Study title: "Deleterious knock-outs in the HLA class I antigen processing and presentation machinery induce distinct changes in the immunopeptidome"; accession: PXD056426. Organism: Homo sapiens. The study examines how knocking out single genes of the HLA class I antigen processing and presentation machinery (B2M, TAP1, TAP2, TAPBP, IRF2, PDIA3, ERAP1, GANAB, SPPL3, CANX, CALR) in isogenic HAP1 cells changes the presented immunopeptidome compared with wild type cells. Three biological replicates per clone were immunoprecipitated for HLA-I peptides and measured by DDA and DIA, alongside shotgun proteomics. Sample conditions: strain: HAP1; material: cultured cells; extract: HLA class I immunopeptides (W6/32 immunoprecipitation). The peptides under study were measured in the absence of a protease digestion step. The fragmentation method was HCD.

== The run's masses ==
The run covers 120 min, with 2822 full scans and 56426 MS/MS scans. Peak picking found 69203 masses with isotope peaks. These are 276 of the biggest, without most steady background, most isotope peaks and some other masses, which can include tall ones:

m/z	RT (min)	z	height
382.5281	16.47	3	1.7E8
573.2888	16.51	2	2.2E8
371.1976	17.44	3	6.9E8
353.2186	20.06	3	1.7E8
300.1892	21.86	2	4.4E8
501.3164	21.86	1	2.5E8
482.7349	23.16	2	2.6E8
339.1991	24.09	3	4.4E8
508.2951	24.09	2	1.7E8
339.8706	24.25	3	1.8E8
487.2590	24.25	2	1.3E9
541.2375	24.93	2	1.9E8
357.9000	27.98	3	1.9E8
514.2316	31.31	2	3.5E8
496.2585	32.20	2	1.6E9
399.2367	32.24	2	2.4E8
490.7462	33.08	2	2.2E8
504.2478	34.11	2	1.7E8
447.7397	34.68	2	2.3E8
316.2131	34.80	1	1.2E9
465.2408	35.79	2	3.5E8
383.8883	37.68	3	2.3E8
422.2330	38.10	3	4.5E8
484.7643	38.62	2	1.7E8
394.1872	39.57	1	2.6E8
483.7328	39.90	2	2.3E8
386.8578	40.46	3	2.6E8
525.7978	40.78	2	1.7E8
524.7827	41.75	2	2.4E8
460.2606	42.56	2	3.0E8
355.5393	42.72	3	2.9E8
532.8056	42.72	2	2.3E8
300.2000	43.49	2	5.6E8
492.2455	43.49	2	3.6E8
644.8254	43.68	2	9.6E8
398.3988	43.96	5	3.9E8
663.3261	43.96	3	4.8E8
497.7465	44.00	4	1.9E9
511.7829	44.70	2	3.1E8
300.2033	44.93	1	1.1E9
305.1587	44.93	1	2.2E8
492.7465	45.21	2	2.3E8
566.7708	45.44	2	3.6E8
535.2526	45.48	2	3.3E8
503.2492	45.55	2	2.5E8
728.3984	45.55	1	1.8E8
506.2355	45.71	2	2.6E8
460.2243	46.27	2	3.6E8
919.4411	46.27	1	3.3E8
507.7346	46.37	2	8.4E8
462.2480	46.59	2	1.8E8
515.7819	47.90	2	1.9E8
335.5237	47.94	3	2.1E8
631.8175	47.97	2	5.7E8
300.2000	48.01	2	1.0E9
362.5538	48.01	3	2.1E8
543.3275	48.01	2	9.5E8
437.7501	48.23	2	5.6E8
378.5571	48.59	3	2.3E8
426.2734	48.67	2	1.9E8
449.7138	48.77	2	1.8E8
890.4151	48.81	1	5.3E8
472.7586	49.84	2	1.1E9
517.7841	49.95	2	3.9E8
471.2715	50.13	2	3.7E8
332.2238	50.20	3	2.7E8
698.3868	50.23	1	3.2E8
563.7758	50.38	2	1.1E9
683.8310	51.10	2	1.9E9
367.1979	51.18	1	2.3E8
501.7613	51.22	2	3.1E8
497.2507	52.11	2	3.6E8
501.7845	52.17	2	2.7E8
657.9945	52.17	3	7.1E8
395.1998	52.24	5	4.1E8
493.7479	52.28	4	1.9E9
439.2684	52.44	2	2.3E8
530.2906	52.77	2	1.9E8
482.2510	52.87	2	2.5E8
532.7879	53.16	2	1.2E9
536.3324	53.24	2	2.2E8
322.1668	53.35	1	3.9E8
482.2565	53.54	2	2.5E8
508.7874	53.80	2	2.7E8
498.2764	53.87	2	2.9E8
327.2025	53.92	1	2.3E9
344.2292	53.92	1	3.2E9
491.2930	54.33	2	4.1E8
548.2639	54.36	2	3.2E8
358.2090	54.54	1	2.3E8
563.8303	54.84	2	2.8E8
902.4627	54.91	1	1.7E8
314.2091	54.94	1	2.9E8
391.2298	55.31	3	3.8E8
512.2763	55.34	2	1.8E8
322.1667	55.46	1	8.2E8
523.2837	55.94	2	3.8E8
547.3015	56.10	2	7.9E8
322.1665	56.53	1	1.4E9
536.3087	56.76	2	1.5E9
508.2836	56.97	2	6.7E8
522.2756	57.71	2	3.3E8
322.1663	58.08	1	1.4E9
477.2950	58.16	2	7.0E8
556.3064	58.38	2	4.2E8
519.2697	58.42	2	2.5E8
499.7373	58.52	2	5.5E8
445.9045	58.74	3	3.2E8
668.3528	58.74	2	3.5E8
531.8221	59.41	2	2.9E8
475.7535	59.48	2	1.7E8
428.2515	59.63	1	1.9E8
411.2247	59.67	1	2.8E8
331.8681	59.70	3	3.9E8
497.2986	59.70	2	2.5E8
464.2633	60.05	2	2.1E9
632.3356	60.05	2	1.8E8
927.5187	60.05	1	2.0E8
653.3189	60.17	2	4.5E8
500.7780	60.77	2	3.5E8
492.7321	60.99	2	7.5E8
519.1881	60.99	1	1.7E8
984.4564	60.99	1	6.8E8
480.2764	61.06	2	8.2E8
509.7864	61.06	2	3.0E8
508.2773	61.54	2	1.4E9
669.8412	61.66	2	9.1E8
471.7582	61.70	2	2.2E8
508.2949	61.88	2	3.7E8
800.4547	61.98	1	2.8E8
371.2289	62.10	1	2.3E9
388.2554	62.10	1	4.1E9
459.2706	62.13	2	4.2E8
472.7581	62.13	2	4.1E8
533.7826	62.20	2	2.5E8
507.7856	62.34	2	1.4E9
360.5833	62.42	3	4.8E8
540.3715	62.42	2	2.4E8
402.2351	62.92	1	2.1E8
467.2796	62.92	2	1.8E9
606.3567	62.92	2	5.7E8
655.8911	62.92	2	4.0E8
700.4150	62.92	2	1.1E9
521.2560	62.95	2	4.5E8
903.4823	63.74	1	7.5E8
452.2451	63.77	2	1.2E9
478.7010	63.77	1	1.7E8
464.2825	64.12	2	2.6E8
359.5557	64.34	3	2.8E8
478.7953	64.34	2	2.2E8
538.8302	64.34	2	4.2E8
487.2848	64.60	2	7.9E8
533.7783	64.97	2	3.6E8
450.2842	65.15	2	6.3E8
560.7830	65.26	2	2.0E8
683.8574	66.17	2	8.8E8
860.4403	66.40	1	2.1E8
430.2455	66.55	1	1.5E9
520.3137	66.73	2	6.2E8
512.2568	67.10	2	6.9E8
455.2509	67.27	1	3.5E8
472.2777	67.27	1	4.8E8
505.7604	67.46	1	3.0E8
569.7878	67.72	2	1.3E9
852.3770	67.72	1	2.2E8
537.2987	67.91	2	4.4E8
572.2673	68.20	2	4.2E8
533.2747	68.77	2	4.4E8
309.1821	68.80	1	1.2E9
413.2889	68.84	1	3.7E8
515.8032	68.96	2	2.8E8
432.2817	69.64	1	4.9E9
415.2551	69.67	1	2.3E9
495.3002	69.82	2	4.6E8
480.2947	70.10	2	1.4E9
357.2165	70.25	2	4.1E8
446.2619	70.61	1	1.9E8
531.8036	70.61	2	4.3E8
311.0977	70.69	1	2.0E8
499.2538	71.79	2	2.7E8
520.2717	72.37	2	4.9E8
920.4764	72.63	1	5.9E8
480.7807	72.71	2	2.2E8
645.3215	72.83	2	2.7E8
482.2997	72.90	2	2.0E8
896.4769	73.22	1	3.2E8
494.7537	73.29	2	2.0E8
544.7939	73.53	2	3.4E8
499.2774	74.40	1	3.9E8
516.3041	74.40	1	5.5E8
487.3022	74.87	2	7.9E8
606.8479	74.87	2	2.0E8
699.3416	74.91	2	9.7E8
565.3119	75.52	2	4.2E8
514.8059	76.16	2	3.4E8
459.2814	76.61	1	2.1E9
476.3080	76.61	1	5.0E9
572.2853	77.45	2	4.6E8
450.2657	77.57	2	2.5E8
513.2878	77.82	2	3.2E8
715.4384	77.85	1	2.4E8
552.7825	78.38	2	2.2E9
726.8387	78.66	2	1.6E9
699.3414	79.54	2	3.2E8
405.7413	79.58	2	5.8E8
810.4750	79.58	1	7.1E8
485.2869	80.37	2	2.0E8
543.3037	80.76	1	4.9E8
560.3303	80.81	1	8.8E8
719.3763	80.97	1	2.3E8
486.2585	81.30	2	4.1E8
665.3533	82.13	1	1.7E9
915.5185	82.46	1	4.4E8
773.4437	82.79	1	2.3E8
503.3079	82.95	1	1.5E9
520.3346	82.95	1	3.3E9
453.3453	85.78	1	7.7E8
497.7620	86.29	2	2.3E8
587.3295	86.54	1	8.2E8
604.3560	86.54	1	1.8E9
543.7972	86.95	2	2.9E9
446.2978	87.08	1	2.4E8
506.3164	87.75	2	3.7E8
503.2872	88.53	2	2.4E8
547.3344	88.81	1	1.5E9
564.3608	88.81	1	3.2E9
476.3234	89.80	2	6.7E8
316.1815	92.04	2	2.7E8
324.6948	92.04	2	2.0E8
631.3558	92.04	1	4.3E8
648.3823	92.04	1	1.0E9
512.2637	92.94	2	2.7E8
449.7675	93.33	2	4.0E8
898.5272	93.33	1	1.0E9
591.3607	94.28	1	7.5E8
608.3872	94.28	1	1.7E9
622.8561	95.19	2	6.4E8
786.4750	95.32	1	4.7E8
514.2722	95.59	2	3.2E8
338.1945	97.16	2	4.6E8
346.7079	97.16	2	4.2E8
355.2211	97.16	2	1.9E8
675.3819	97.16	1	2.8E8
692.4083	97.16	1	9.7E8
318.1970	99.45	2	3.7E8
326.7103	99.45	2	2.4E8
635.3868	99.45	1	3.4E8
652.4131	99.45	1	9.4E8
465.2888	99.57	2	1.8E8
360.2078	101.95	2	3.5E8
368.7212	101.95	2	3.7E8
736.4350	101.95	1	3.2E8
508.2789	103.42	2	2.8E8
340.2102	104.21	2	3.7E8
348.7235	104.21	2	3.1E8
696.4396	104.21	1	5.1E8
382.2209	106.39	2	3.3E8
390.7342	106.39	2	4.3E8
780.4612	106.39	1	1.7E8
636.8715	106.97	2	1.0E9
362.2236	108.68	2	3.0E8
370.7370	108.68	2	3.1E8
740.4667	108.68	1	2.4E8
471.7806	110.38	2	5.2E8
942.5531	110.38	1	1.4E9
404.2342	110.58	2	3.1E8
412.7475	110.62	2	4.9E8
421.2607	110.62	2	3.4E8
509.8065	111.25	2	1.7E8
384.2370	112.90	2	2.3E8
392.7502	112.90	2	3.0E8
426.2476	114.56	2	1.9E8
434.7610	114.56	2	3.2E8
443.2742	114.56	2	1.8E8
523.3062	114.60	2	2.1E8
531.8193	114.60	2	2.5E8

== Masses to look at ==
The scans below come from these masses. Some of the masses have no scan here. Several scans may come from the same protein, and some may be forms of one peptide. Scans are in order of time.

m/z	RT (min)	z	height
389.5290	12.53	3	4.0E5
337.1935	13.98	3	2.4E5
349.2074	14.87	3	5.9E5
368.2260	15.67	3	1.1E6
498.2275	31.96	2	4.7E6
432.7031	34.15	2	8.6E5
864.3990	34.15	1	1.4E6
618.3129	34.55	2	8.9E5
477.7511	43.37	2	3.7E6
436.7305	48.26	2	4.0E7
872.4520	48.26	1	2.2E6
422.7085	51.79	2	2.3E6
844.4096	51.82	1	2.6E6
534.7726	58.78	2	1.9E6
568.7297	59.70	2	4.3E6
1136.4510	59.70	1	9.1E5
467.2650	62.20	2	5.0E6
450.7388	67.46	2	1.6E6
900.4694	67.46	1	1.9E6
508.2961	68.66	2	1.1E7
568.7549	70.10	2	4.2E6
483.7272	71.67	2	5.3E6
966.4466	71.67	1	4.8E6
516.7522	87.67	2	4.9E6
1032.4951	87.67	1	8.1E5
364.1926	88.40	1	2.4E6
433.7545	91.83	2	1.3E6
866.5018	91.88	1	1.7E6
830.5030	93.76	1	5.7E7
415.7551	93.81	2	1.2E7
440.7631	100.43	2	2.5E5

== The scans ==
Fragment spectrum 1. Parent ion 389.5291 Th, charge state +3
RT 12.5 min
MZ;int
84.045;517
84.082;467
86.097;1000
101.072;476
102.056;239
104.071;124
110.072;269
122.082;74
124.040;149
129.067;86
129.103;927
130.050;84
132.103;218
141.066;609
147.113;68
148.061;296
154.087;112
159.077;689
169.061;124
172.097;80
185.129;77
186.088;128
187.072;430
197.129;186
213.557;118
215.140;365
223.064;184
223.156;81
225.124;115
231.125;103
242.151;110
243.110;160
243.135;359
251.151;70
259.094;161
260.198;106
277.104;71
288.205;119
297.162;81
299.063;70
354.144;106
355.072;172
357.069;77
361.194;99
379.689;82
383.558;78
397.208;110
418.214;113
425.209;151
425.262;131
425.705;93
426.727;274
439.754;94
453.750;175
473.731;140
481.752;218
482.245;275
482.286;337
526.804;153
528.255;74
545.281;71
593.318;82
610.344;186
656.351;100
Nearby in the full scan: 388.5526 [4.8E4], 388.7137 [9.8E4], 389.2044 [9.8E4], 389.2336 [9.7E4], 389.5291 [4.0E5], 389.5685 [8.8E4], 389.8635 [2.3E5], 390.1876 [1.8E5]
Sequence: GEQGGQQGHRL
Match probability: 0.99
Other candidates: none close
From: Solute carrier family 38 member 10 (SLC38A10, Q9HBR0)
Assigned peaks: 132.10 (y1), 288.21 (y2), 425.26 (y3), 482.29 (y4), 610.34 (y5), 426.73 (y8^2+), 187.07 (b2), 593.32 (y5-NH3), 297.16 (y5-NH3^2+), 361.19 (y6-NH3^2+), 418.21 (y8-NH3^2+), 482.25 (y9-NH3^2+), 169.06 (b2-H2O), 354.14 (b4-H2O), 159.08 (a2), 243.11 (QGG internal), 84.05 (imm(E-H2O)), 86.10 (imm(L/I)), 101.07 (imm(Q)), 102.06 (imm(E)), 110.07 (imm(H))

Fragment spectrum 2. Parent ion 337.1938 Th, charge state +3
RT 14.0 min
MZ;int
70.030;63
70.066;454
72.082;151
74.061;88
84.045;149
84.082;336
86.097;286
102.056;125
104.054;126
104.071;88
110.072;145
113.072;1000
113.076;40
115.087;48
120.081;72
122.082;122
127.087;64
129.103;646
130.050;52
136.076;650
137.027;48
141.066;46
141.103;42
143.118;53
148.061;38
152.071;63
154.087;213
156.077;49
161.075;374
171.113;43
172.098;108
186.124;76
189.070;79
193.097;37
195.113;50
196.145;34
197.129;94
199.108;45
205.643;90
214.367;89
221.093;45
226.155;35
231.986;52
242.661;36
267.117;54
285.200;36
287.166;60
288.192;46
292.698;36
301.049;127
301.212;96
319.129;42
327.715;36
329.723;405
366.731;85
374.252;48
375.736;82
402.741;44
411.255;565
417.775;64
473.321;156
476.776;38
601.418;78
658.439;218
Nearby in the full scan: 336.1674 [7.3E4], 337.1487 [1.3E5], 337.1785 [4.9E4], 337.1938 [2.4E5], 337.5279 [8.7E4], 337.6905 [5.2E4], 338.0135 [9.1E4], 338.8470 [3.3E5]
Sequence: GMYGKVRKA
Match probability: 0.99
Other candidates: none close
From: Golgin subfamily A member 5 (GOLGA5, Q8TBA6)
Assigned peaks: 374.25 (y3), 473.32 (y4), 601.42 (y5), 301.21 (y5^2+), 658.44 (y6), 329.72 (y6^2+), 411.26 (y7^2+), 476.78 (y8^2+), 189.07 (b2), 292.70 (y5-NH3^2+), 402.74 (y7-NH3^2+), 161.08 (a2), 72.08 (imm(V)), 84.08 (imm(K-NH3)), 104.05 (imm(M)), 136.08 (imm(Y))

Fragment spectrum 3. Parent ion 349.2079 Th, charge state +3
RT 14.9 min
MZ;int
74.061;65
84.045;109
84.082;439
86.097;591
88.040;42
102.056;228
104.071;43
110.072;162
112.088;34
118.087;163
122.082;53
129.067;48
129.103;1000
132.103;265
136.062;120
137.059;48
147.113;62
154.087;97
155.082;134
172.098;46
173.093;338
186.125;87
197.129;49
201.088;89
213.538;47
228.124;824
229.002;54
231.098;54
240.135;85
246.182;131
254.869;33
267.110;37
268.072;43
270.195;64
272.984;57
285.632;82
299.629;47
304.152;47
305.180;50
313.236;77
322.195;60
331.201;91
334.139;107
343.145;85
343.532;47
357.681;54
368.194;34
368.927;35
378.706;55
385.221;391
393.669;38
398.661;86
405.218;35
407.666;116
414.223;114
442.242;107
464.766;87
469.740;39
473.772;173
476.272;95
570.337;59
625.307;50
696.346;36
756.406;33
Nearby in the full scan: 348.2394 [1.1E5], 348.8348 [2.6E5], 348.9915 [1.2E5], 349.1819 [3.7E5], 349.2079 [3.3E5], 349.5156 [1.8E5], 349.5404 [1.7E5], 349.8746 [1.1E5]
Sequence: RLDGKTEKV
Match probability: 0.99
Other candidates: none close
From: A disintegrin and metalloproteinase with thrombospondin motifs 9 (ADAMTS9, Q9P2N4)
Assigned peaks: 118.09 (y1), 246.18 (y2), 476.27 (y4), 331.20 (y6^2+), 270.20 (b2), 385.22 (b3), 442.24 (b4), 570.34 (b5), 464.77 (b8^2+), 322.20 (y6-H2O^2+), 368.19 (b3-NH3), 343.53 (precursor-NH3^3+), 74.06 (imm(T)), 84.05 (imm(E-H2O)), 84.08 (imm(K-NH3)), 86.10 (imm(L/I)), 88.04 (imm(D)), 102.06 (imm(E)), 112.09 (imm(R-NH3))

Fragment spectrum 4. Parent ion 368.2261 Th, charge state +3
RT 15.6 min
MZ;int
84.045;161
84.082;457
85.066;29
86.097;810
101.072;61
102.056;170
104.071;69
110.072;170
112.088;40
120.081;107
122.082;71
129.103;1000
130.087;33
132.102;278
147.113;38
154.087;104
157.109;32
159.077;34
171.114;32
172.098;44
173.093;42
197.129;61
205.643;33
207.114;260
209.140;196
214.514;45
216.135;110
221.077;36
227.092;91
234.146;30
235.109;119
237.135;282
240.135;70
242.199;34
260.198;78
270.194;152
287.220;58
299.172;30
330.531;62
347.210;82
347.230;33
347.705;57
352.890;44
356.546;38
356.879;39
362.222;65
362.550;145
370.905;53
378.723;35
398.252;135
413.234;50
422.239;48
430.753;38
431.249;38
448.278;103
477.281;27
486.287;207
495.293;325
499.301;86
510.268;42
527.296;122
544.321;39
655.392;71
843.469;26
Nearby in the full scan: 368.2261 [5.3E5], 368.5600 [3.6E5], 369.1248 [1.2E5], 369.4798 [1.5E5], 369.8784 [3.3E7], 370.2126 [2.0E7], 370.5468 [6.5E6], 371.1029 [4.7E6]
Sequence: RLQEKTSKL
Match probability: 0.99
Other candidates: none close
From: Cytoskeleton-associated protein 2 (CKAP2, Q8WWK9)
Assigned peaks: 132.10 (y1), 260.20 (y2), 347.23 (y3), 448.28 (y4), 270.19 (b2), 398.25 (b3), 527.30 (b4), 655.39 (b5), 378.72 (b6^2+), 843.47 (b7), 422.24 (b7^2+), 486.29 (b8^2+), 431.25 (y4-NH3), 510.27 (b4-NH3), 413.23 (b7-H2O^2+), 477.28 (b8-H2O^2+), 242.20 (a2), 499.30 (a4), 362.22 (precursor-H2O^3+), 362.55 (precursor-NH3^3+), 84.05 (imm(E-H2O)), 84.08 (imm(K-NH3)), 86.10 (imm(L/I)), 101.07 (imm(Q)), 102.06 (imm(E)), 112.09 (imm(R-NH3))

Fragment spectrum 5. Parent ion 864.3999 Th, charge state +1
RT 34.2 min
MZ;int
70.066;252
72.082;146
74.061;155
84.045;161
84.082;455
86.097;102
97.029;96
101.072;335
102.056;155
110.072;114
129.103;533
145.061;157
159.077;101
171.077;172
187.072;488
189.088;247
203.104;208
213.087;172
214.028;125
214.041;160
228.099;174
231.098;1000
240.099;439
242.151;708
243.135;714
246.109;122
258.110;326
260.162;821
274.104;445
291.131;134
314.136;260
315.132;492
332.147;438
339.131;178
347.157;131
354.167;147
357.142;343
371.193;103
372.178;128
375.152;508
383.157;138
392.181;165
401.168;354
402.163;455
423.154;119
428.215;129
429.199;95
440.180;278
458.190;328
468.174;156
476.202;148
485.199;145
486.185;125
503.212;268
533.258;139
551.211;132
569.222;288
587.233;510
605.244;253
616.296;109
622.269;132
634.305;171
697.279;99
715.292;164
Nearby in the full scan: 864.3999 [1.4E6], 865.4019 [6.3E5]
Sequence: TETSGEQL
Match probability: 0.99
Other candidates: none close
From: Proline-rich AKT1 substrate 1 (AKT1S1, Q96B36)
Assigned peaks: 260.16 (y2), 533.26 (y5), 634.31 (y6), 231.10 (b2), 332.15 (b3), 476.20 (b5), 605.24 (b6), 242.15 (y2-H2O), 371.19 (y3-H2O), 428.22 (y4-H2O), 429.20 (y4-NH3), 616.30 (y6-H2O), 401.17 (b4-H2O), 458.19 (b5-H2O), 587.23 (b6-H2O), 715.29 (b7-H2O), 74.06 (a1), 203.10 (a2), 228.10 (TSG-H2O internal), 246.11 (TSG internal), 274.10 (SGE internal), 315.13 (GEQ internal), 375.15 (ETSG internal), 402.16 (SGEQ internal), 84.05 (imm(E-H2O)), 86.10 (imm(L/I)), 101.07 (imm(Q)), 102.06 (imm(E))

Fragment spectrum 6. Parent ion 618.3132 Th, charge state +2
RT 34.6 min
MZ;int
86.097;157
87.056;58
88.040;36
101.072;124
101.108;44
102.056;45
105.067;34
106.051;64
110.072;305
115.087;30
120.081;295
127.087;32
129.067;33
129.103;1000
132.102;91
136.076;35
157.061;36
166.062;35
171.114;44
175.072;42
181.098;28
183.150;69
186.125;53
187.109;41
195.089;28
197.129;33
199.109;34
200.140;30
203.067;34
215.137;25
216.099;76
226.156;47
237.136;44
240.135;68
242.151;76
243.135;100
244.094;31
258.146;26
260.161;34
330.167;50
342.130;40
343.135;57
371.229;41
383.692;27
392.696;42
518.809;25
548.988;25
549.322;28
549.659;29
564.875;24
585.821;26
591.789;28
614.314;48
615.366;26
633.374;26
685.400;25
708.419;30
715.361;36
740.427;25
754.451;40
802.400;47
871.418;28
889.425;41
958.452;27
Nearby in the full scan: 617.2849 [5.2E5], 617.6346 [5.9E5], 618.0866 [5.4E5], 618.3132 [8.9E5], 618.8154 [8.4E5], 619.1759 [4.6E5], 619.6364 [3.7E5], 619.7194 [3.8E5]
Sequence: KEINETSSSQL
Match probability: 0.99
Other candidates: none close
From: Threonine synthase-like 1 (THNSL1, Q8IYQ7)
Assigned peaks: 132.10 (y1), 260.16 (y2), 258.15 (b2), 371.23 (b3), 614.31 (b5), 715.36 (b6), 802.40 (b7), 889.43 (b8), 242.15 (y2-H2O), 243.14 (y2-NH3), 330.17 (y3-NH3), 240.14 (b2-H2O), 392.70 (b7-H2O^2+), 871.42 (b8-H2O), 958.45 (b9-H2O), 101.11 (a1), 86.10 (imm(L/I)), 87.06 (imm(N)), 101.07 (imm(Q)), 102.06 (imm(E))

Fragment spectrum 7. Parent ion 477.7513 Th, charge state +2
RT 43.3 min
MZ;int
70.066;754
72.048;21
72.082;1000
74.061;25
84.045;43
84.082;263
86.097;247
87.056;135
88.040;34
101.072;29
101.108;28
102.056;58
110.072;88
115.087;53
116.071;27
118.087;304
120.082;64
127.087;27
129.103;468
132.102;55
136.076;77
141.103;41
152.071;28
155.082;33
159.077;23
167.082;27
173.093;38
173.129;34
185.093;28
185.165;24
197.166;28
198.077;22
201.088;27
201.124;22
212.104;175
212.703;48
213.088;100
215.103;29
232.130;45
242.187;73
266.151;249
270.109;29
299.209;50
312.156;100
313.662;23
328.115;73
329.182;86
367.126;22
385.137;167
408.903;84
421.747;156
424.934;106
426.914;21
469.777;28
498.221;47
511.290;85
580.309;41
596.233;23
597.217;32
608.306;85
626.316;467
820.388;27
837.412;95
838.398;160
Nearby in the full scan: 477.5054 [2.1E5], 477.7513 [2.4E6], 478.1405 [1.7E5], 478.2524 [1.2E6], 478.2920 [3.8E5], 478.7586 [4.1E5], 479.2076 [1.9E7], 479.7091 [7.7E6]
Sequence: KLGPDDPNV
Match probability: 0.99
Other candidates: none close
From: Kinesin light chain 1 (KLC1, Q07866)
Assigned peaks: 118.09 (y1), 232.13 (y2), 329.18 (y3), 242.19 (b2), 299.21 (b3), 511.29 (b5), 626.32 (b6), 313.66 (b6^2+), 837.41 (b8), 215.10 (y2-NH3), 312.16 (y3-NH3), 608.31 (b6-H2O), 820.39 (b8-NH3), 101.11 (a1), 127.09 (GP-CO internal), 155.08 (GP internal), 185.09 (PD-CO internal), 212.10 (PN internal), 213.09 (PD internal), 270.11 (GPD internal), 328.12 (PDD internal), 385.14 (GPDD internal), 70.07 (imm(P)), 72.08 (imm(V)), 84.08 (imm(K-NH3)), 86.10 (imm(L/I)), 87.06 (imm(N)), 88.04 (imm(D))

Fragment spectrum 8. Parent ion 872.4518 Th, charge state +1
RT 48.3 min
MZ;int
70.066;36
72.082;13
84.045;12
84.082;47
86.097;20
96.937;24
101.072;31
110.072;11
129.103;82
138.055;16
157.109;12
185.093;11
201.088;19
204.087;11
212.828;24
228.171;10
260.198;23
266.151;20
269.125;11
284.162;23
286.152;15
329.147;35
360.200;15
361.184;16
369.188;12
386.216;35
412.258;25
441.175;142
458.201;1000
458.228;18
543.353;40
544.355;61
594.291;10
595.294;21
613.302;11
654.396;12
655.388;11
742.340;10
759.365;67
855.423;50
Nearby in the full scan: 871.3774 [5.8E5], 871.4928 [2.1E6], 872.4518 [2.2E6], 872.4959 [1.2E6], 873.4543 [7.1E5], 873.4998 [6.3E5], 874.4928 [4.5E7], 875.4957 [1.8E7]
Sequence: REGDPVSL
Match probability: 0.85
Other candidates: something else (confidence 0.15)
From: Telomerase Cajal body protein 1 (WRAP53, Q9BUR4)
Assigned peaks: 286.15 (b2), 458.20 (b4), 441.18 (b4-NH3), 855.42 (precursor-NH3), 266.15 (PVS-H2O internal), 284.16 (PVS internal), 70.07 (imm(P)), 72.08 (imm(V)), 84.05 (imm(E-H2O)), 86.10 (imm(L/I))

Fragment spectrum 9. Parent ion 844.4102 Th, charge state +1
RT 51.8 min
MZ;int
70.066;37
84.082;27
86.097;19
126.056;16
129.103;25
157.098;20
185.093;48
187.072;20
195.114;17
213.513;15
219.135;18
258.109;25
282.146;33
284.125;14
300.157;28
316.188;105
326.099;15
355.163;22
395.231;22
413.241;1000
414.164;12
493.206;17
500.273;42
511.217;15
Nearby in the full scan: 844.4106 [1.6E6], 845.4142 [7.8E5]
Sequence: GEASSPPSL
Match probability: 0.80
Other candidates: EQSSPPLS (confidence 0.10)
From: Mitogen-activated protein kinase kinase kinase 21 (MAP3K21, Q5TCX8), if the peptide is right
Assigned peaks, taking the likeliest candidate: 219.14 (y2), 316.19 (y3), 413.24 (y4), 500.27 (y5), 187.07 (b2), 258.11 (b3), 395.23 (y4-H2O), 414.16 (b5-H2O), 511.22 (b6-H2O), 157.10 (SP-CO internal), 185.09 (SP internal), 195.11 (PP internal), 282.15 (SPP internal), 70.07 (imm(P)), 86.10 (imm(L/I))

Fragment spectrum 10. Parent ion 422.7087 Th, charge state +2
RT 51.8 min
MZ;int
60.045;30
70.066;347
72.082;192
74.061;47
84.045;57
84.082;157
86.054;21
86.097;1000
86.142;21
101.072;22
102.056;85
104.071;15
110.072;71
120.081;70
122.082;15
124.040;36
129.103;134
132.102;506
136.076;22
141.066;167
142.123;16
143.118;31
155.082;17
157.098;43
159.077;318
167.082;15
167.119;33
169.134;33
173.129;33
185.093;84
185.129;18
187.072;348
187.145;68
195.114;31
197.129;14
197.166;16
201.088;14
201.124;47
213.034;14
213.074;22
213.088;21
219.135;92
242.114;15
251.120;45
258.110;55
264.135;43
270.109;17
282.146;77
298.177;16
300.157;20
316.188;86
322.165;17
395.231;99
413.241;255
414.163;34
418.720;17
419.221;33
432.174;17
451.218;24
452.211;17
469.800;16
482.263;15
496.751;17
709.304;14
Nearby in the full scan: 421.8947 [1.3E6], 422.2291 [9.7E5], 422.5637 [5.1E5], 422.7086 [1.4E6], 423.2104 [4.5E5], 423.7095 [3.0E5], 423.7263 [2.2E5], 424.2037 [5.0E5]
Sequence: GEASSPPSL
Match probability: 0.98
Other candidates: none close
From: Mitogen-activated protein kinase kinase kinase 21 (MAP3K21, Q5TCX8)
Assigned peaks: 132.10 (y1), 219.14 (y2), 316.19 (y3), 413.24 (y4), 187.07 (b2), 258.11 (b3), 432.17 (b5), 201.12 (y2-H2O), 298.18 (y3-H2O), 395.23 (y4-H2O), 482.26 (y5-H2O), 414.16 (b5-H2O), 159.08 (a2), 157.10 (SP-CO internal), 167.08 (SP-H2O internal), 167.12 (PP-CO internal), 185.09 (SP internal), 195.11 (PP internal), 201.09 (EA internal), 264.14 (SPP-H2O internal), 282.15 (SPP internal), 60.05 (imm(S)), 70.07 (imm(P)), 84.05 (imm(E-H2O)), 86.10 (imm(L/I)), 102.06 (imm(E))

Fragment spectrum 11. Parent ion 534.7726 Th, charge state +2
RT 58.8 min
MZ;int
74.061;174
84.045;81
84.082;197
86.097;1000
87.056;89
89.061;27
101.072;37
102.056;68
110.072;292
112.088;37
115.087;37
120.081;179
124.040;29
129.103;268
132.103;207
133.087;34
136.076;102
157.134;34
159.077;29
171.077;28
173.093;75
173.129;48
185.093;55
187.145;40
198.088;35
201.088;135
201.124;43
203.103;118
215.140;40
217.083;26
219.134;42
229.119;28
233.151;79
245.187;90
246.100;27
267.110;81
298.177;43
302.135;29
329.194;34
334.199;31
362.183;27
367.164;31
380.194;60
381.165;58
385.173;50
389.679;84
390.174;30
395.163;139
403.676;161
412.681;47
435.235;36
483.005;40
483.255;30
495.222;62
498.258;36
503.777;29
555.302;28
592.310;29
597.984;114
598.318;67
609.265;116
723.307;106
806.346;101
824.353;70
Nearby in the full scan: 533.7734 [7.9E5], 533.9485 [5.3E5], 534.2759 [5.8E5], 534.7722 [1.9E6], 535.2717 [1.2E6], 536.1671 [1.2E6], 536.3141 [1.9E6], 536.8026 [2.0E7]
Sequence: HEIDNNTLL
Match probability: 0.99
Other candidates: none close
From: Double zinc ribbon and ankyrin repeat-containing protein 1 (DZANK1, Q9NVP4)
Assigned peaks: 132.10 (y1), 245.19 (y2), 267.11 (b2), 380.19 (b3), 495.22 (b4), 609.27 (b5), 723.31 (b6), 824.35 (b7), 412.68 (b7^2+), 362.18 (b3-H2O), 806.35 (b7-H2O), 403.68 (b7-H2O^2+), 187.15 (TL-CO internal), 201.12 (ID-CO internal), 215.14 (TL internal), 229.12 (ID internal), 74.06 (imm(T)), 84.05 (imm(E-H2O)), 86.10 (imm(L/I)), 87.06 (imm(N)), 102.06 (imm(E)), 110.07 (imm(H))

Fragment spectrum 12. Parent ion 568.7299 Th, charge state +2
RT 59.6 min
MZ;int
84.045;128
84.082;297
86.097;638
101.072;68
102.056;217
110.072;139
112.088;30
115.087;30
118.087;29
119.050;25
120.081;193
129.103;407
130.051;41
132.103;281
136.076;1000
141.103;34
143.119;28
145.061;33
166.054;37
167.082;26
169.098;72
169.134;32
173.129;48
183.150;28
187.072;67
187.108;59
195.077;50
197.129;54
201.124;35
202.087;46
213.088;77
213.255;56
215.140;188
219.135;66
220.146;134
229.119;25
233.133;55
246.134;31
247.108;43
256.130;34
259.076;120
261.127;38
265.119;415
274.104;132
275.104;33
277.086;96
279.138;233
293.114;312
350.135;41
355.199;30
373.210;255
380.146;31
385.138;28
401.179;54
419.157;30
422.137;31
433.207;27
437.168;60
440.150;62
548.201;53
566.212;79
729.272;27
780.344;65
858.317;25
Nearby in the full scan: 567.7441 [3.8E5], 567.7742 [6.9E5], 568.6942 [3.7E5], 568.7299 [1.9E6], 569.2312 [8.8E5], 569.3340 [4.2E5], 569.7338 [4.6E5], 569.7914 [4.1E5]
Sequence: YESGEYEM(ox)L
Match probability: 0.99
Other candidates: none close
From: Dynactin subunit 2 (DCTN2, Q13561)
Assigned peaks: 132.10 (y1), 279.14 (y2), 293.11 (b2), 380.15 (b3), 437.17 (b4), 566.21 (b5), 729.27 (b6), 858.32 (b7), 215.14 (y2-CH4SO), 261.13 (y2-H2O), 780.34 (y7-CH4SO), 275.10 (b2-H2O), 419.16 (b4-H2O), 548.20 (b5-H2O), 265.12 (a2), 145.06 (SG internal), 187.07 (GE internal), 259.08 (EM(ox)-H2O internal), 274.10 (ESG internal), 277.09 (EM(ox) internal), 350.14 (GEY internal), 422.14 (YEM(ox)-H2O internal), 440.15 (YEM(ox) internal), 84.05 (imm(E-H2O)), 86.10 (imm(L/I)), 102.06 (imm(E)), 136.08 (imm(Y))

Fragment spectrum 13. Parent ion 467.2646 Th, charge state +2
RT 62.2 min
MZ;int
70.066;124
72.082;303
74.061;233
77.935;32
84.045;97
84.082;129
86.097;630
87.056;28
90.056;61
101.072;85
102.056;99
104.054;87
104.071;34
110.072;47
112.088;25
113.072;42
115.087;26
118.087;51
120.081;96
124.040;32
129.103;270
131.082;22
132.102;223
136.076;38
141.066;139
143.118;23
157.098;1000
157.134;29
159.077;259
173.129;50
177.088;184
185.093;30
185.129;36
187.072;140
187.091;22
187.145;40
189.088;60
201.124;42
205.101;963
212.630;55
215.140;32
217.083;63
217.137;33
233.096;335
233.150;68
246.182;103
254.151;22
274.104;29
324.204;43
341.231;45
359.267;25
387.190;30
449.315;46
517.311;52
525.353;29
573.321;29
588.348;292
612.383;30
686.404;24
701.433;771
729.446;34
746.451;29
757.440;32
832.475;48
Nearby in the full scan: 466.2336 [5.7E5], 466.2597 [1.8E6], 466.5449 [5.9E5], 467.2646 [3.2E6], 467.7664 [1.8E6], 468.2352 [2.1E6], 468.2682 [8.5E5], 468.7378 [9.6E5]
Sequence: TMLARLASA
Match probability: 0.99
Other candidates: none close
From: Chondroitin sulfate proteoglycan 4 (CSPG4, Q6UVK1)
Assigned peaks: 90.06 (y1), 177.09 (y2), 517.31 (y5), 588.35 (y6), 701.43 (y7), 832.48 (y8), 233.10 (b2), 573.32 (b5), 686.40 (b6), 757.44 (b7), 159.08 (y2-H2O), 74.06 (a1), 205.10 (a2), 729.45 (a7), 157.13 (LA-CO internal), 185.13 (LA internal), 341.23 (LAR internal), 86.10 (imm(L/I)), 104.05 (imm(M)), 112.09 (imm(R-NH3))

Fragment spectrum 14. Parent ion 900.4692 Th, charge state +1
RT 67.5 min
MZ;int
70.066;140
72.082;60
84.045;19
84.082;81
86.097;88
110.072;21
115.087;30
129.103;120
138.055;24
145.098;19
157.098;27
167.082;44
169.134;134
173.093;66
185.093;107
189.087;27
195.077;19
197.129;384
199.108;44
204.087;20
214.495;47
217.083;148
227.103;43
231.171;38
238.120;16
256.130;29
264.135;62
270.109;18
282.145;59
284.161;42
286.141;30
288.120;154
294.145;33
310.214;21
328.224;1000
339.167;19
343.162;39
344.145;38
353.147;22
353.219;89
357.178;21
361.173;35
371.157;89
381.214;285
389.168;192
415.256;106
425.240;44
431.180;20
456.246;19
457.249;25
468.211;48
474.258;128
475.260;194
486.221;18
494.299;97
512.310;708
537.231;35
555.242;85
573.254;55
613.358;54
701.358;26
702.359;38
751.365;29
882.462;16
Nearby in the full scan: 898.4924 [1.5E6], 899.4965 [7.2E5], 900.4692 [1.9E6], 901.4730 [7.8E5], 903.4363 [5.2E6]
Sequence: SEATPSPVL
Match probability: 0.99
Other candidates: none close
From: Reticulon-4 (RTN4, Q9NQC3)
Assigned peaks: 231.17 (y2), 328.22 (y3), 415.26 (y4), 512.31 (y5), 613.36 (y6), 217.08 (b2), 288.12 (b3), 389.17 (b4), 486.22 (b5), 573.25 (b6), 310.21 (y3-H2O), 494.30 (y5-H2O), 371.16 (b4-H2O), 468.21 (b5-H2O), 555.24 (b6-H2O), 751.37 (b8-H2O), 189.09 (a2), 361.17 (a4), 882.46 (precursor-H2O), 145.10 (AT-CO internal), 157.10 (PS-CO internal), 167.08 (PS-H2O internal), 169.13 (PV-CO internal), 173.09 (AT internal), 185.09 (PS internal), 197.13 (PV internal), 199.11 (TP internal), 264.14 (PSP-H2O internal), 282.15 (PSP internal), 284.16 (SPV internal), 286.14 (TPS internal), 357.18 (ATPS internal), 381.21 (PSPV internal), 70.07 (imm(P)), 72.08 (imm(V)), 84.05 (imm(E-H2O)), 86.10 (imm(L/I))

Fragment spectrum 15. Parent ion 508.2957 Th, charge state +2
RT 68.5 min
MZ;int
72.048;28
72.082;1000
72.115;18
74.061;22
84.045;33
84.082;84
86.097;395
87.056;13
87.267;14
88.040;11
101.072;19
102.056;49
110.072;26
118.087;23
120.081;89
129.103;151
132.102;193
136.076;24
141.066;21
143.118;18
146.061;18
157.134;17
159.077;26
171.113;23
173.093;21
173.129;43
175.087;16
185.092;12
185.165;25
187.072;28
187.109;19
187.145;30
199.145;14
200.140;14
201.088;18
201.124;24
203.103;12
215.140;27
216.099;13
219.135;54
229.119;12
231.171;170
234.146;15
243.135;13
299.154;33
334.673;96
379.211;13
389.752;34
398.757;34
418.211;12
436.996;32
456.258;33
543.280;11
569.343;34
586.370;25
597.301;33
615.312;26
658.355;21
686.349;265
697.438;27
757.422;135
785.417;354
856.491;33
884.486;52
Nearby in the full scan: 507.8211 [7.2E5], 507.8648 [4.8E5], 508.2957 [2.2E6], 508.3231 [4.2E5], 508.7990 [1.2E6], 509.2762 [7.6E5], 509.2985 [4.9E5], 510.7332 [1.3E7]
Sequence: REEVTAVVL
Match probability: 0.95
Other candidates: none close
From: Tyrosine-protein kinase ABL2 (ABL2, P42684)
Assigned peaks: 132.10 (y1), 231.17 (y2), 615.31 (b5), 686.35 (b6), 785.42 (b7), 884.49 (b8), 597.30 (b5-H2O), 299.15 (b5-H2O^2+), 334.67 (b6-H2O^2+), 658.36 (a6), 757.42 (a7), 856.49 (a8), 143.12 (AV-CO internal), 171.11 (AV internal), 173.09 (TA internal), 173.13 (VT-CO internal), 199.15 (VV internal), 201.12 (VT internal), 229.12 (EV internal), 72.08 (imm(V)), 74.06 (imm(T)), 84.05 (imm(E-H2O)), 86.10 (imm(L/I)), 102.06 (imm(E))

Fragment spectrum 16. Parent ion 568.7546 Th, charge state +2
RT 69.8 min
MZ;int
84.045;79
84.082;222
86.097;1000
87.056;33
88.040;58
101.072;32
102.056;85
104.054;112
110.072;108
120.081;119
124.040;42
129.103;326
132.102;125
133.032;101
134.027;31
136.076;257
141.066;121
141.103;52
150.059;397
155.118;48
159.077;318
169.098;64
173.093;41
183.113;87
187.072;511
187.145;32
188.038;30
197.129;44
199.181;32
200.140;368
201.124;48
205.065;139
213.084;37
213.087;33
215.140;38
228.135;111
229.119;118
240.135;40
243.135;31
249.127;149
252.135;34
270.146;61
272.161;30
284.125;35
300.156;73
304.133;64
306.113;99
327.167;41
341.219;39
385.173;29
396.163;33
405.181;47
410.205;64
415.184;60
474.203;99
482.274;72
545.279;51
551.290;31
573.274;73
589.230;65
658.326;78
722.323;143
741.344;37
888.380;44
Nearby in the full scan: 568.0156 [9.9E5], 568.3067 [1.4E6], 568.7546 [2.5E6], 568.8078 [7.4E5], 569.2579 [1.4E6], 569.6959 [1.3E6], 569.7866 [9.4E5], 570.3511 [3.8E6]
Sequence: GEIDPATGM(ox)VM
Match probability: 0.99
Other candidates: none close
From: 6-pyruvoyl tetrahydrobiopterin synthase (PTS, Q03393)
Assigned peaks: 150.06 (y1), 249.13 (y2), 396.16 (y3), 722.32 (y7), 187.07 (b2), 300.16 (b3), 415.18 (b4), 741.34 (b8), 888.38 (b9), 658.33 (y7-CH4SO), 159.08 (a2), 272.16 (a3), 141.10 (PA-CO internal), 169.10 (PA internal), 173.09 (AT internal), 201.12 (ID-CO internal), 205.07 (GM(ox) internal), 213.09 (DP internal), 215.14 (EI-CO internal), 229.12 (ID internal), 243.14 (EI internal), 252.14 (PAT-H2O internal), 270.15 (PAT internal), 284.13 (DPA internal), 304.13 (GM(ox)V internal), 306.11 (TGM(ox) internal), 327.17 (PATG internal), 385.17 (DPAT internal), 405.18 (TGM(ox)V internal), 474.20 (PATGM(ox) internal), 573.27 (PATGM(ox)V internal), 84.05 (imm(E-H2O)), 86.10 (imm(L/I)), 88.04 (imm(D)), 102.06 (imm(E)), 104.05 (imm(M))

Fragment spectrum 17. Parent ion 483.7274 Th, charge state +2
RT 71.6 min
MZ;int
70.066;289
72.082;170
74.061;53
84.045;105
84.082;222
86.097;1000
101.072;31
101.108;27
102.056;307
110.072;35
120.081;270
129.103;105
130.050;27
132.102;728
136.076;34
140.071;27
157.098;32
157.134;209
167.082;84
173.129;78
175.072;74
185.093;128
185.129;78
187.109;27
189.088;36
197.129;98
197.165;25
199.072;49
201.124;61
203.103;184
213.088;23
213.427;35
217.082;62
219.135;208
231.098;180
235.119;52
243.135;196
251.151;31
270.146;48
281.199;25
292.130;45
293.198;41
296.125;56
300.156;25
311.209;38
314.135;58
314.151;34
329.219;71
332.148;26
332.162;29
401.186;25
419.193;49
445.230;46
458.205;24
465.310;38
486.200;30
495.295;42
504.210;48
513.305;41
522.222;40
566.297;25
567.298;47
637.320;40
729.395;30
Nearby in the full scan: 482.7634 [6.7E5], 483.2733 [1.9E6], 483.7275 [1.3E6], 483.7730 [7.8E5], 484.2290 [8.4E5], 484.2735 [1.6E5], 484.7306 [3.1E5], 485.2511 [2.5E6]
Sequence: TEFGSPSEL
Match probability: 0.90
Other candidates: none close
From: Telomerase Cajal body protein 1 (WRAP53, Q9BUR4)
Assigned peaks: 132.10 (y1), 445.23 (y4), 231.10 (b2), 522.22 (b5), 243.14 (y2-H2O), 213.09 (b2-H2O), 504.21 (b5-H2O), 74.06 (a1), 203.10 (a2), 157.10 (SP-CO internal), 167.08 (SP-H2O internal), 185.09 (SP internal), 189.09 (SE-CO internal), 199.07 (SE-H2O internal), 217.08 (SE internal), 292.13 (FGS internal), 296.13 (PSE-H2O internal), 314.14 (PSE internal), 70.07 (imm(P)), 84.05 (imm(E-H2O)), 86.10 (imm(L/I)), 102.06 (imm(E)), 120.08 (imm(F))

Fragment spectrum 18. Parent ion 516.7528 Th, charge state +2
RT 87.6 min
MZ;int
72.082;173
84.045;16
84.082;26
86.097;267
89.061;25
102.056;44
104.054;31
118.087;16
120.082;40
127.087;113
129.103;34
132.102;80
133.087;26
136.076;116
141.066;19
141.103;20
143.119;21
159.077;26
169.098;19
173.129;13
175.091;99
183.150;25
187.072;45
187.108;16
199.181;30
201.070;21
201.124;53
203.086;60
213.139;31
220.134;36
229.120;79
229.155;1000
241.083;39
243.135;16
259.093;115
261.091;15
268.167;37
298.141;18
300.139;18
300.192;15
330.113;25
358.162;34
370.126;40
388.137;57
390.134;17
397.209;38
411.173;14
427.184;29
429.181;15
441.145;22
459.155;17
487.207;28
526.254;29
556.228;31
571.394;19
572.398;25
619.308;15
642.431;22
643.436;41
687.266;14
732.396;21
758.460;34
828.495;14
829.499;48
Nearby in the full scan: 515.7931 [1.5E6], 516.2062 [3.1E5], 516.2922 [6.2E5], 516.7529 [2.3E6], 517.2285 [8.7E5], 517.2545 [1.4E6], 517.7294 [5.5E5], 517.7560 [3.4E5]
Sequence: VEEEMSVPL
Match probability: 0.95
Other candidates: none close
From: NADH dehydrogenase [ubiquinone] flavoprotein 1, mitochondrial (NDUFV1, P49821)
Assigned peaks: 132.10 (y1), 229.16 (y2), 229.12 (b2), 358.16 (b3), 487.21 (b4), 687.27 (b6-H2O), 201.12 (a2), 169.10 (SV-H2O internal), 187.11 (SV internal), 241.08 (EE-H2O internal), 259.09 (EE internal), 261.09 (EM internal), 370.13 (EEE-H2O internal), 388.14 (EEE internal), 390.13 (EEM internal), 72.08 (imm(V)), 84.05 (imm(E-H2O)), 86.10 (imm(L/I)), 102.06 (imm(E)), 104.05 (imm(M))

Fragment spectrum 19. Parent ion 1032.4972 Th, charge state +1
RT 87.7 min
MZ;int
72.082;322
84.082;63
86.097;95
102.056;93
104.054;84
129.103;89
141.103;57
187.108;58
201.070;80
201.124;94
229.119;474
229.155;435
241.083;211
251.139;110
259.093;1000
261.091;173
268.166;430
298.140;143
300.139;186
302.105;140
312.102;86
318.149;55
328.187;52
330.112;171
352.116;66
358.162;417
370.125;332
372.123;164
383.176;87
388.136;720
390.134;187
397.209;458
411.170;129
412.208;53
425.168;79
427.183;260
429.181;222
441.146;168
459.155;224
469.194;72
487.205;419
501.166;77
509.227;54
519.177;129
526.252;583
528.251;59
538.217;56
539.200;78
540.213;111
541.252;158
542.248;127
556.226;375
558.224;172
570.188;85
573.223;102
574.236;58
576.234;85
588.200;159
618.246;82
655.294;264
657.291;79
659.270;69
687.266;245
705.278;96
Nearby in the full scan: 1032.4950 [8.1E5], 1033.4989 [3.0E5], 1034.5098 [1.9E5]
Same neutral mass as scan 18, in a different charge state and at about the same time. Shared peaks include that scan's b2, b3, b4 and y2.
Sequence: VEEEMSVPL
Match probability: 0.99
Other candidates: none close
From: NADH dehydrogenase [ubiquinone] flavoprotein 1, mitochondrial (NDUFV1, P49821)
Assigned peaks: 229.16 (y2), 229.12 (b2), 358.16 (b3), 487.21 (b4), 618.25 (b5), 705.28 (b6), 469.19 (b4-H2O), 687.27 (b6-H2O), 201.12 (a2), 300.14 (MSV-H2O internal), 318.15 (MSV internal), 370.13 (EEE-H2O internal), 372.12 (EEM-H2O internal), 388.14 (EEE internal), 390.13 (EEM internal), 519.18 (EEEM internal), 72.08 (imm(V)), 86.10 (imm(L/I)), 102.06 (imm(E)), 104.05 (imm(M))

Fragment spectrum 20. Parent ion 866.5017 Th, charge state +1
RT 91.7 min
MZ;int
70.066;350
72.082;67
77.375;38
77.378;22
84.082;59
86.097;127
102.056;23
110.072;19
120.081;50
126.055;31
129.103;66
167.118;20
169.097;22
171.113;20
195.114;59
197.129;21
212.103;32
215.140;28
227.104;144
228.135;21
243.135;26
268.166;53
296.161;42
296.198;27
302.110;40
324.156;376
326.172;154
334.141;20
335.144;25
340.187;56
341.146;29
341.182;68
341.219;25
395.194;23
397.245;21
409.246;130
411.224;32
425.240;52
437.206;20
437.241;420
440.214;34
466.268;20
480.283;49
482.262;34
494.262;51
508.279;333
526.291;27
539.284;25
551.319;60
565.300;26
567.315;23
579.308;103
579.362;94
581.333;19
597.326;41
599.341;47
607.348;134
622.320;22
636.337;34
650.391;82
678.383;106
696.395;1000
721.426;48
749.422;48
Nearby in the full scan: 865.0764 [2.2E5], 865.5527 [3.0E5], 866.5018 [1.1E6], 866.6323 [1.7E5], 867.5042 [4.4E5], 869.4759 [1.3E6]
Sequence: GLPPEIAAV
Match probability: 0.90
Other candidates: GIPPELQI (confidence 0.05)
From: Trimethylguanosine synthase (TGS1, Q96RS0)
Assigned peaks, taking the likeliest candidate: 599.34 (y6), 696.40 (y7), 171.11 (b2), 268.17 (b3), 494.26 (b5), 607.35 (b6), 678.38 (b7), 749.42 (b8), 581.33 (y6-H2O), 466.27 (a5), 650.39 (a7), 721.43 (a8), 324.16 (PPE internal), 340.19 (PEI internal), 411.22 (PEIA internal), 437.24 (LPPE internal), 482.26 (PEIAA internal), 508.28 (PPEIA internal), 70.07 (imm(P)), 72.08 (imm(V)), 86.10 (imm(L/I)), 102.06 (imm(E))

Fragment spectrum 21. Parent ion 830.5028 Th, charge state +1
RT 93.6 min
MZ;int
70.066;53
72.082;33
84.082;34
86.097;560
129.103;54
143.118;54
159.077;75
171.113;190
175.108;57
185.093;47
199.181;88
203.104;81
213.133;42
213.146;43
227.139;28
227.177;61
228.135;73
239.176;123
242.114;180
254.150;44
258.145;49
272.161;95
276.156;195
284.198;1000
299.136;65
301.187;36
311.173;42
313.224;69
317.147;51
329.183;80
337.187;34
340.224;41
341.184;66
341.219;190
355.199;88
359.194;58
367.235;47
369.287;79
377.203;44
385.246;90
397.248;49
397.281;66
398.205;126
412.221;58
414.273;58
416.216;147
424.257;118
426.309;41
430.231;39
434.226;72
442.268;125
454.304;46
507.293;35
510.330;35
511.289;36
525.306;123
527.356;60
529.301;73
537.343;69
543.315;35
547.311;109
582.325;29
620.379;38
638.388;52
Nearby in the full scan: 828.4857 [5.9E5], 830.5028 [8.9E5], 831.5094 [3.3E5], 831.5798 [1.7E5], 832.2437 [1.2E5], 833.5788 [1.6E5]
Sequence: GLLIGTTGV
Match probability: 0.98
Other candidates: none close
From: Suppressor of cytokine signaling 6 (SOCS6, O14544)
Assigned peaks: 175.11 (y2), 276.16 (y3), 377.20 (y4), 434.23 (y5), 547.31 (y6), 171.11 (b2), 284.20 (b3), 397.28 (b4), 454.30 (b5), 258.15 (y3-H2O), 359.19 (y4-H2O), 416.22 (y5-H2O), 529.30 (y6-H2O), 537.34 (b6-H2O), 638.39 (b7-H2O), 143.12 (a2), 369.29 (a4), 426.31 (a5), 159.08 (GT internal), 185.09 (TT-H2O internal), 199.18 (LL-CO internal), 203.10 (TT internal), 227.18 (LL internal), 254.15 (IGT-H2O internal), 272.16 (IGT internal), 317.15 (GTTG internal), 385.25 (LIGT internal), 72.08 (imm(V)), 86.10 (imm(L/I))

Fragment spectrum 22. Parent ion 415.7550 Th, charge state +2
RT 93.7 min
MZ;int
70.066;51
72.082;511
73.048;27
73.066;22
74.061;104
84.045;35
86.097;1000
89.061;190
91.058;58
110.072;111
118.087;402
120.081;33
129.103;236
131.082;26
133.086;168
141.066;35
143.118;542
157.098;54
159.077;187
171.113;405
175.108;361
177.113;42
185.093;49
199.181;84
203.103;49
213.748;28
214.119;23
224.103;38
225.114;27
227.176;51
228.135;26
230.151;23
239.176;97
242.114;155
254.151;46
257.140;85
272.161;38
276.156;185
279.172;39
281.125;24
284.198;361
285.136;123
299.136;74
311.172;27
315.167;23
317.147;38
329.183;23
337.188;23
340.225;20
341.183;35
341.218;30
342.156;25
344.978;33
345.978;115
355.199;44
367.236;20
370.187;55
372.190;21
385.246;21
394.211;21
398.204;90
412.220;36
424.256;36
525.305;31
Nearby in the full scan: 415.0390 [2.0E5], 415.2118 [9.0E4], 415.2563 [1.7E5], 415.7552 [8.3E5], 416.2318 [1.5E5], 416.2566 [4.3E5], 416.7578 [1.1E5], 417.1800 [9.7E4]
Sequence: LGIVATTGV
Match probability: 0.40
Other candidates: GTILGLTVG (confidence 0.20); GLLIGTTGV (confidence 0.15); something else (confidence 0.25)
Assigned peaks, taking the likeliest candidate: 118.09 (y1), 175.11 (y2), 276.16 (y3), 171.11 (b2), 284.20 (b3), 157.10 (y2-H2O), 143.12 (a2), 131.08 (TG-CO internal), 141.07 (TG-H2O internal), 159.08 (TG internal), 185.09 (TT-H2O internal), 203.10 (TT internal), 254.15 (VAT-H2O internal), 272.16 (VAT internal), 341.22 (GIVA internal), 385.25 (IVAT internal), 72.08 (imm(V)), 74.06 (imm(T)), 86.10 (imm(L/I))

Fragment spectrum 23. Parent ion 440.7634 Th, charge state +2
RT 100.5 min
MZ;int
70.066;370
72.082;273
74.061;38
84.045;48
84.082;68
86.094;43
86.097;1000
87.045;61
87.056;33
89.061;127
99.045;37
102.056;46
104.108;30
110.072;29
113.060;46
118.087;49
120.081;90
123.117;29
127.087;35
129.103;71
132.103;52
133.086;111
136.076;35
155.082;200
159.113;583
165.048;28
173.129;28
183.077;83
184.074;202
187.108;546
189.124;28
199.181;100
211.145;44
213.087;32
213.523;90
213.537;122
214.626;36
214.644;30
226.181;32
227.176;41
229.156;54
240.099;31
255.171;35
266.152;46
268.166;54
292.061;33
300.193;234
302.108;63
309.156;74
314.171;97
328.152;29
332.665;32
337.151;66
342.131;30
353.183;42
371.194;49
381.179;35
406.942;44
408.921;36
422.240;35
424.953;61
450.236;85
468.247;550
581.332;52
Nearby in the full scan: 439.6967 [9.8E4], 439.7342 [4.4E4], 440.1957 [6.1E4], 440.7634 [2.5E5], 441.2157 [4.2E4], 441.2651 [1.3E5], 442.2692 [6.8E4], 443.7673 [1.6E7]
Sequence: ALEGPLAPL
Match probability: 0.85
Other candidates: LEAPGLAPL (confidence 0.05)
From: Chondroitin sulfate proteoglycan 4 (CSPG4, Q6UVK1)
Assigned peaks, taking the likeliest candidate: 132.10 (y1), 229.16 (y2), 300.19 (y3), 314.17 (b3), 371.19 (b4), 468.25 (b5), 581.33 (b6), 211.15 (y2-H2O), 353.18 (b4-H2O), 450.24 (b5-H2O), 268.17 (GPL internal), 70.07 (imm(P)), 84.05 (imm(E-H2O)), 86.10 (imm(L/I)), 102.06 (imm(E))

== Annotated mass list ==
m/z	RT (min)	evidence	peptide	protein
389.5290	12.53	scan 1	GEQGGQQGHRL	SLC38A10
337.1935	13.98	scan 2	GMYGKVRKA	GOLGA5
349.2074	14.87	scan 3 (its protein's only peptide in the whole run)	RLDGKTEKV	ADAMTS9 (rests on one peptide)
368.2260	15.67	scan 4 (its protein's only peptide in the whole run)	RLQEKTSKL	CKAP2 (rests on one peptide)
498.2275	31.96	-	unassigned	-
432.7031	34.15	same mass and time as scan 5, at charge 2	TETSGEQL	AKT1S1
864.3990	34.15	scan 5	TETSGEQL	AKT1S1
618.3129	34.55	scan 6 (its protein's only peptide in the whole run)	KEINETSSSQL	THNSL1 (rests on one peptide)
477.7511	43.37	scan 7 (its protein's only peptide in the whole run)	KLGPDDPNV	KLC1 (rests on one peptide)
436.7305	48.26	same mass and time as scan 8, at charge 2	REGDPVSL	WRAP53
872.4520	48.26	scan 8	REGDPVSL	WRAP53
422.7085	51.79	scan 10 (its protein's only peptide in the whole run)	GEASSPPSL	MAP3K21 (rests on one peptide)
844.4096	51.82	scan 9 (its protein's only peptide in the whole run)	GEASSPPSL (uncertain)	MAP3K21, if the peptide is right (rests on one peptide)
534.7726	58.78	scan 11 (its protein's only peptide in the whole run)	HEIDNNTLL	DZANK1 (rests on one peptide)
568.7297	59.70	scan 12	YESGEYEM(ox)L	DCTN2
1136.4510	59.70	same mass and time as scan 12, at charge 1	YESGEYEM(ox)L	DCTN2
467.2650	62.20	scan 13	TMLARLASA	CSPG4
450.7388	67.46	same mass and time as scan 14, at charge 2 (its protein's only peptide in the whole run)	SEATPSPVL	RTN4 (rests on one peptide)
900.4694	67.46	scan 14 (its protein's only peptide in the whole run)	SEATPSPVL	RTN4 (rests on one peptide)
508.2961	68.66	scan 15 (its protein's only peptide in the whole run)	REEVTAVVL	ABL2 (rests on one peptide)
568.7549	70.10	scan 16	GEIDPATGM(ox)VM	PTS
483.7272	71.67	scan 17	TEFGSPSEL	WRAP53
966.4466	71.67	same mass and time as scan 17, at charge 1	TEFGSPSEL	WRAP53
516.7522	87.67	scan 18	VEEEMSVPL	NDUFV1
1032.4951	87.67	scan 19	VEEEMSVPL	NDUFV1
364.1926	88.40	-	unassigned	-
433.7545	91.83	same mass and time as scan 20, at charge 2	GLPPEIAAV	TGS1
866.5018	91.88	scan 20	GLPPEIAAV	TGS1
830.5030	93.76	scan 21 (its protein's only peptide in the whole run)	GLLIGTTGV	SOCS6 (rests on one peptide)
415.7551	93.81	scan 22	LGIVATTGV (only a guess)	-
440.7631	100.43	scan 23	ALEGPLAPL	CSPG4

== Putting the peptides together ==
- Scans 8 and 17: 2 peptides of Telomerase Cajal body protein 1 (WRAP53, Q9BUR4). These scans cover residues 68-75 and 81-89 of its 548 residues.
- Scans 13 and 23: 2 peptides of Chondroitin sulfate proteoglycan 4 (CSPG4, Q6UVK1). These scans cover residues 21-29 and 1231-1239 of its 2322 residues.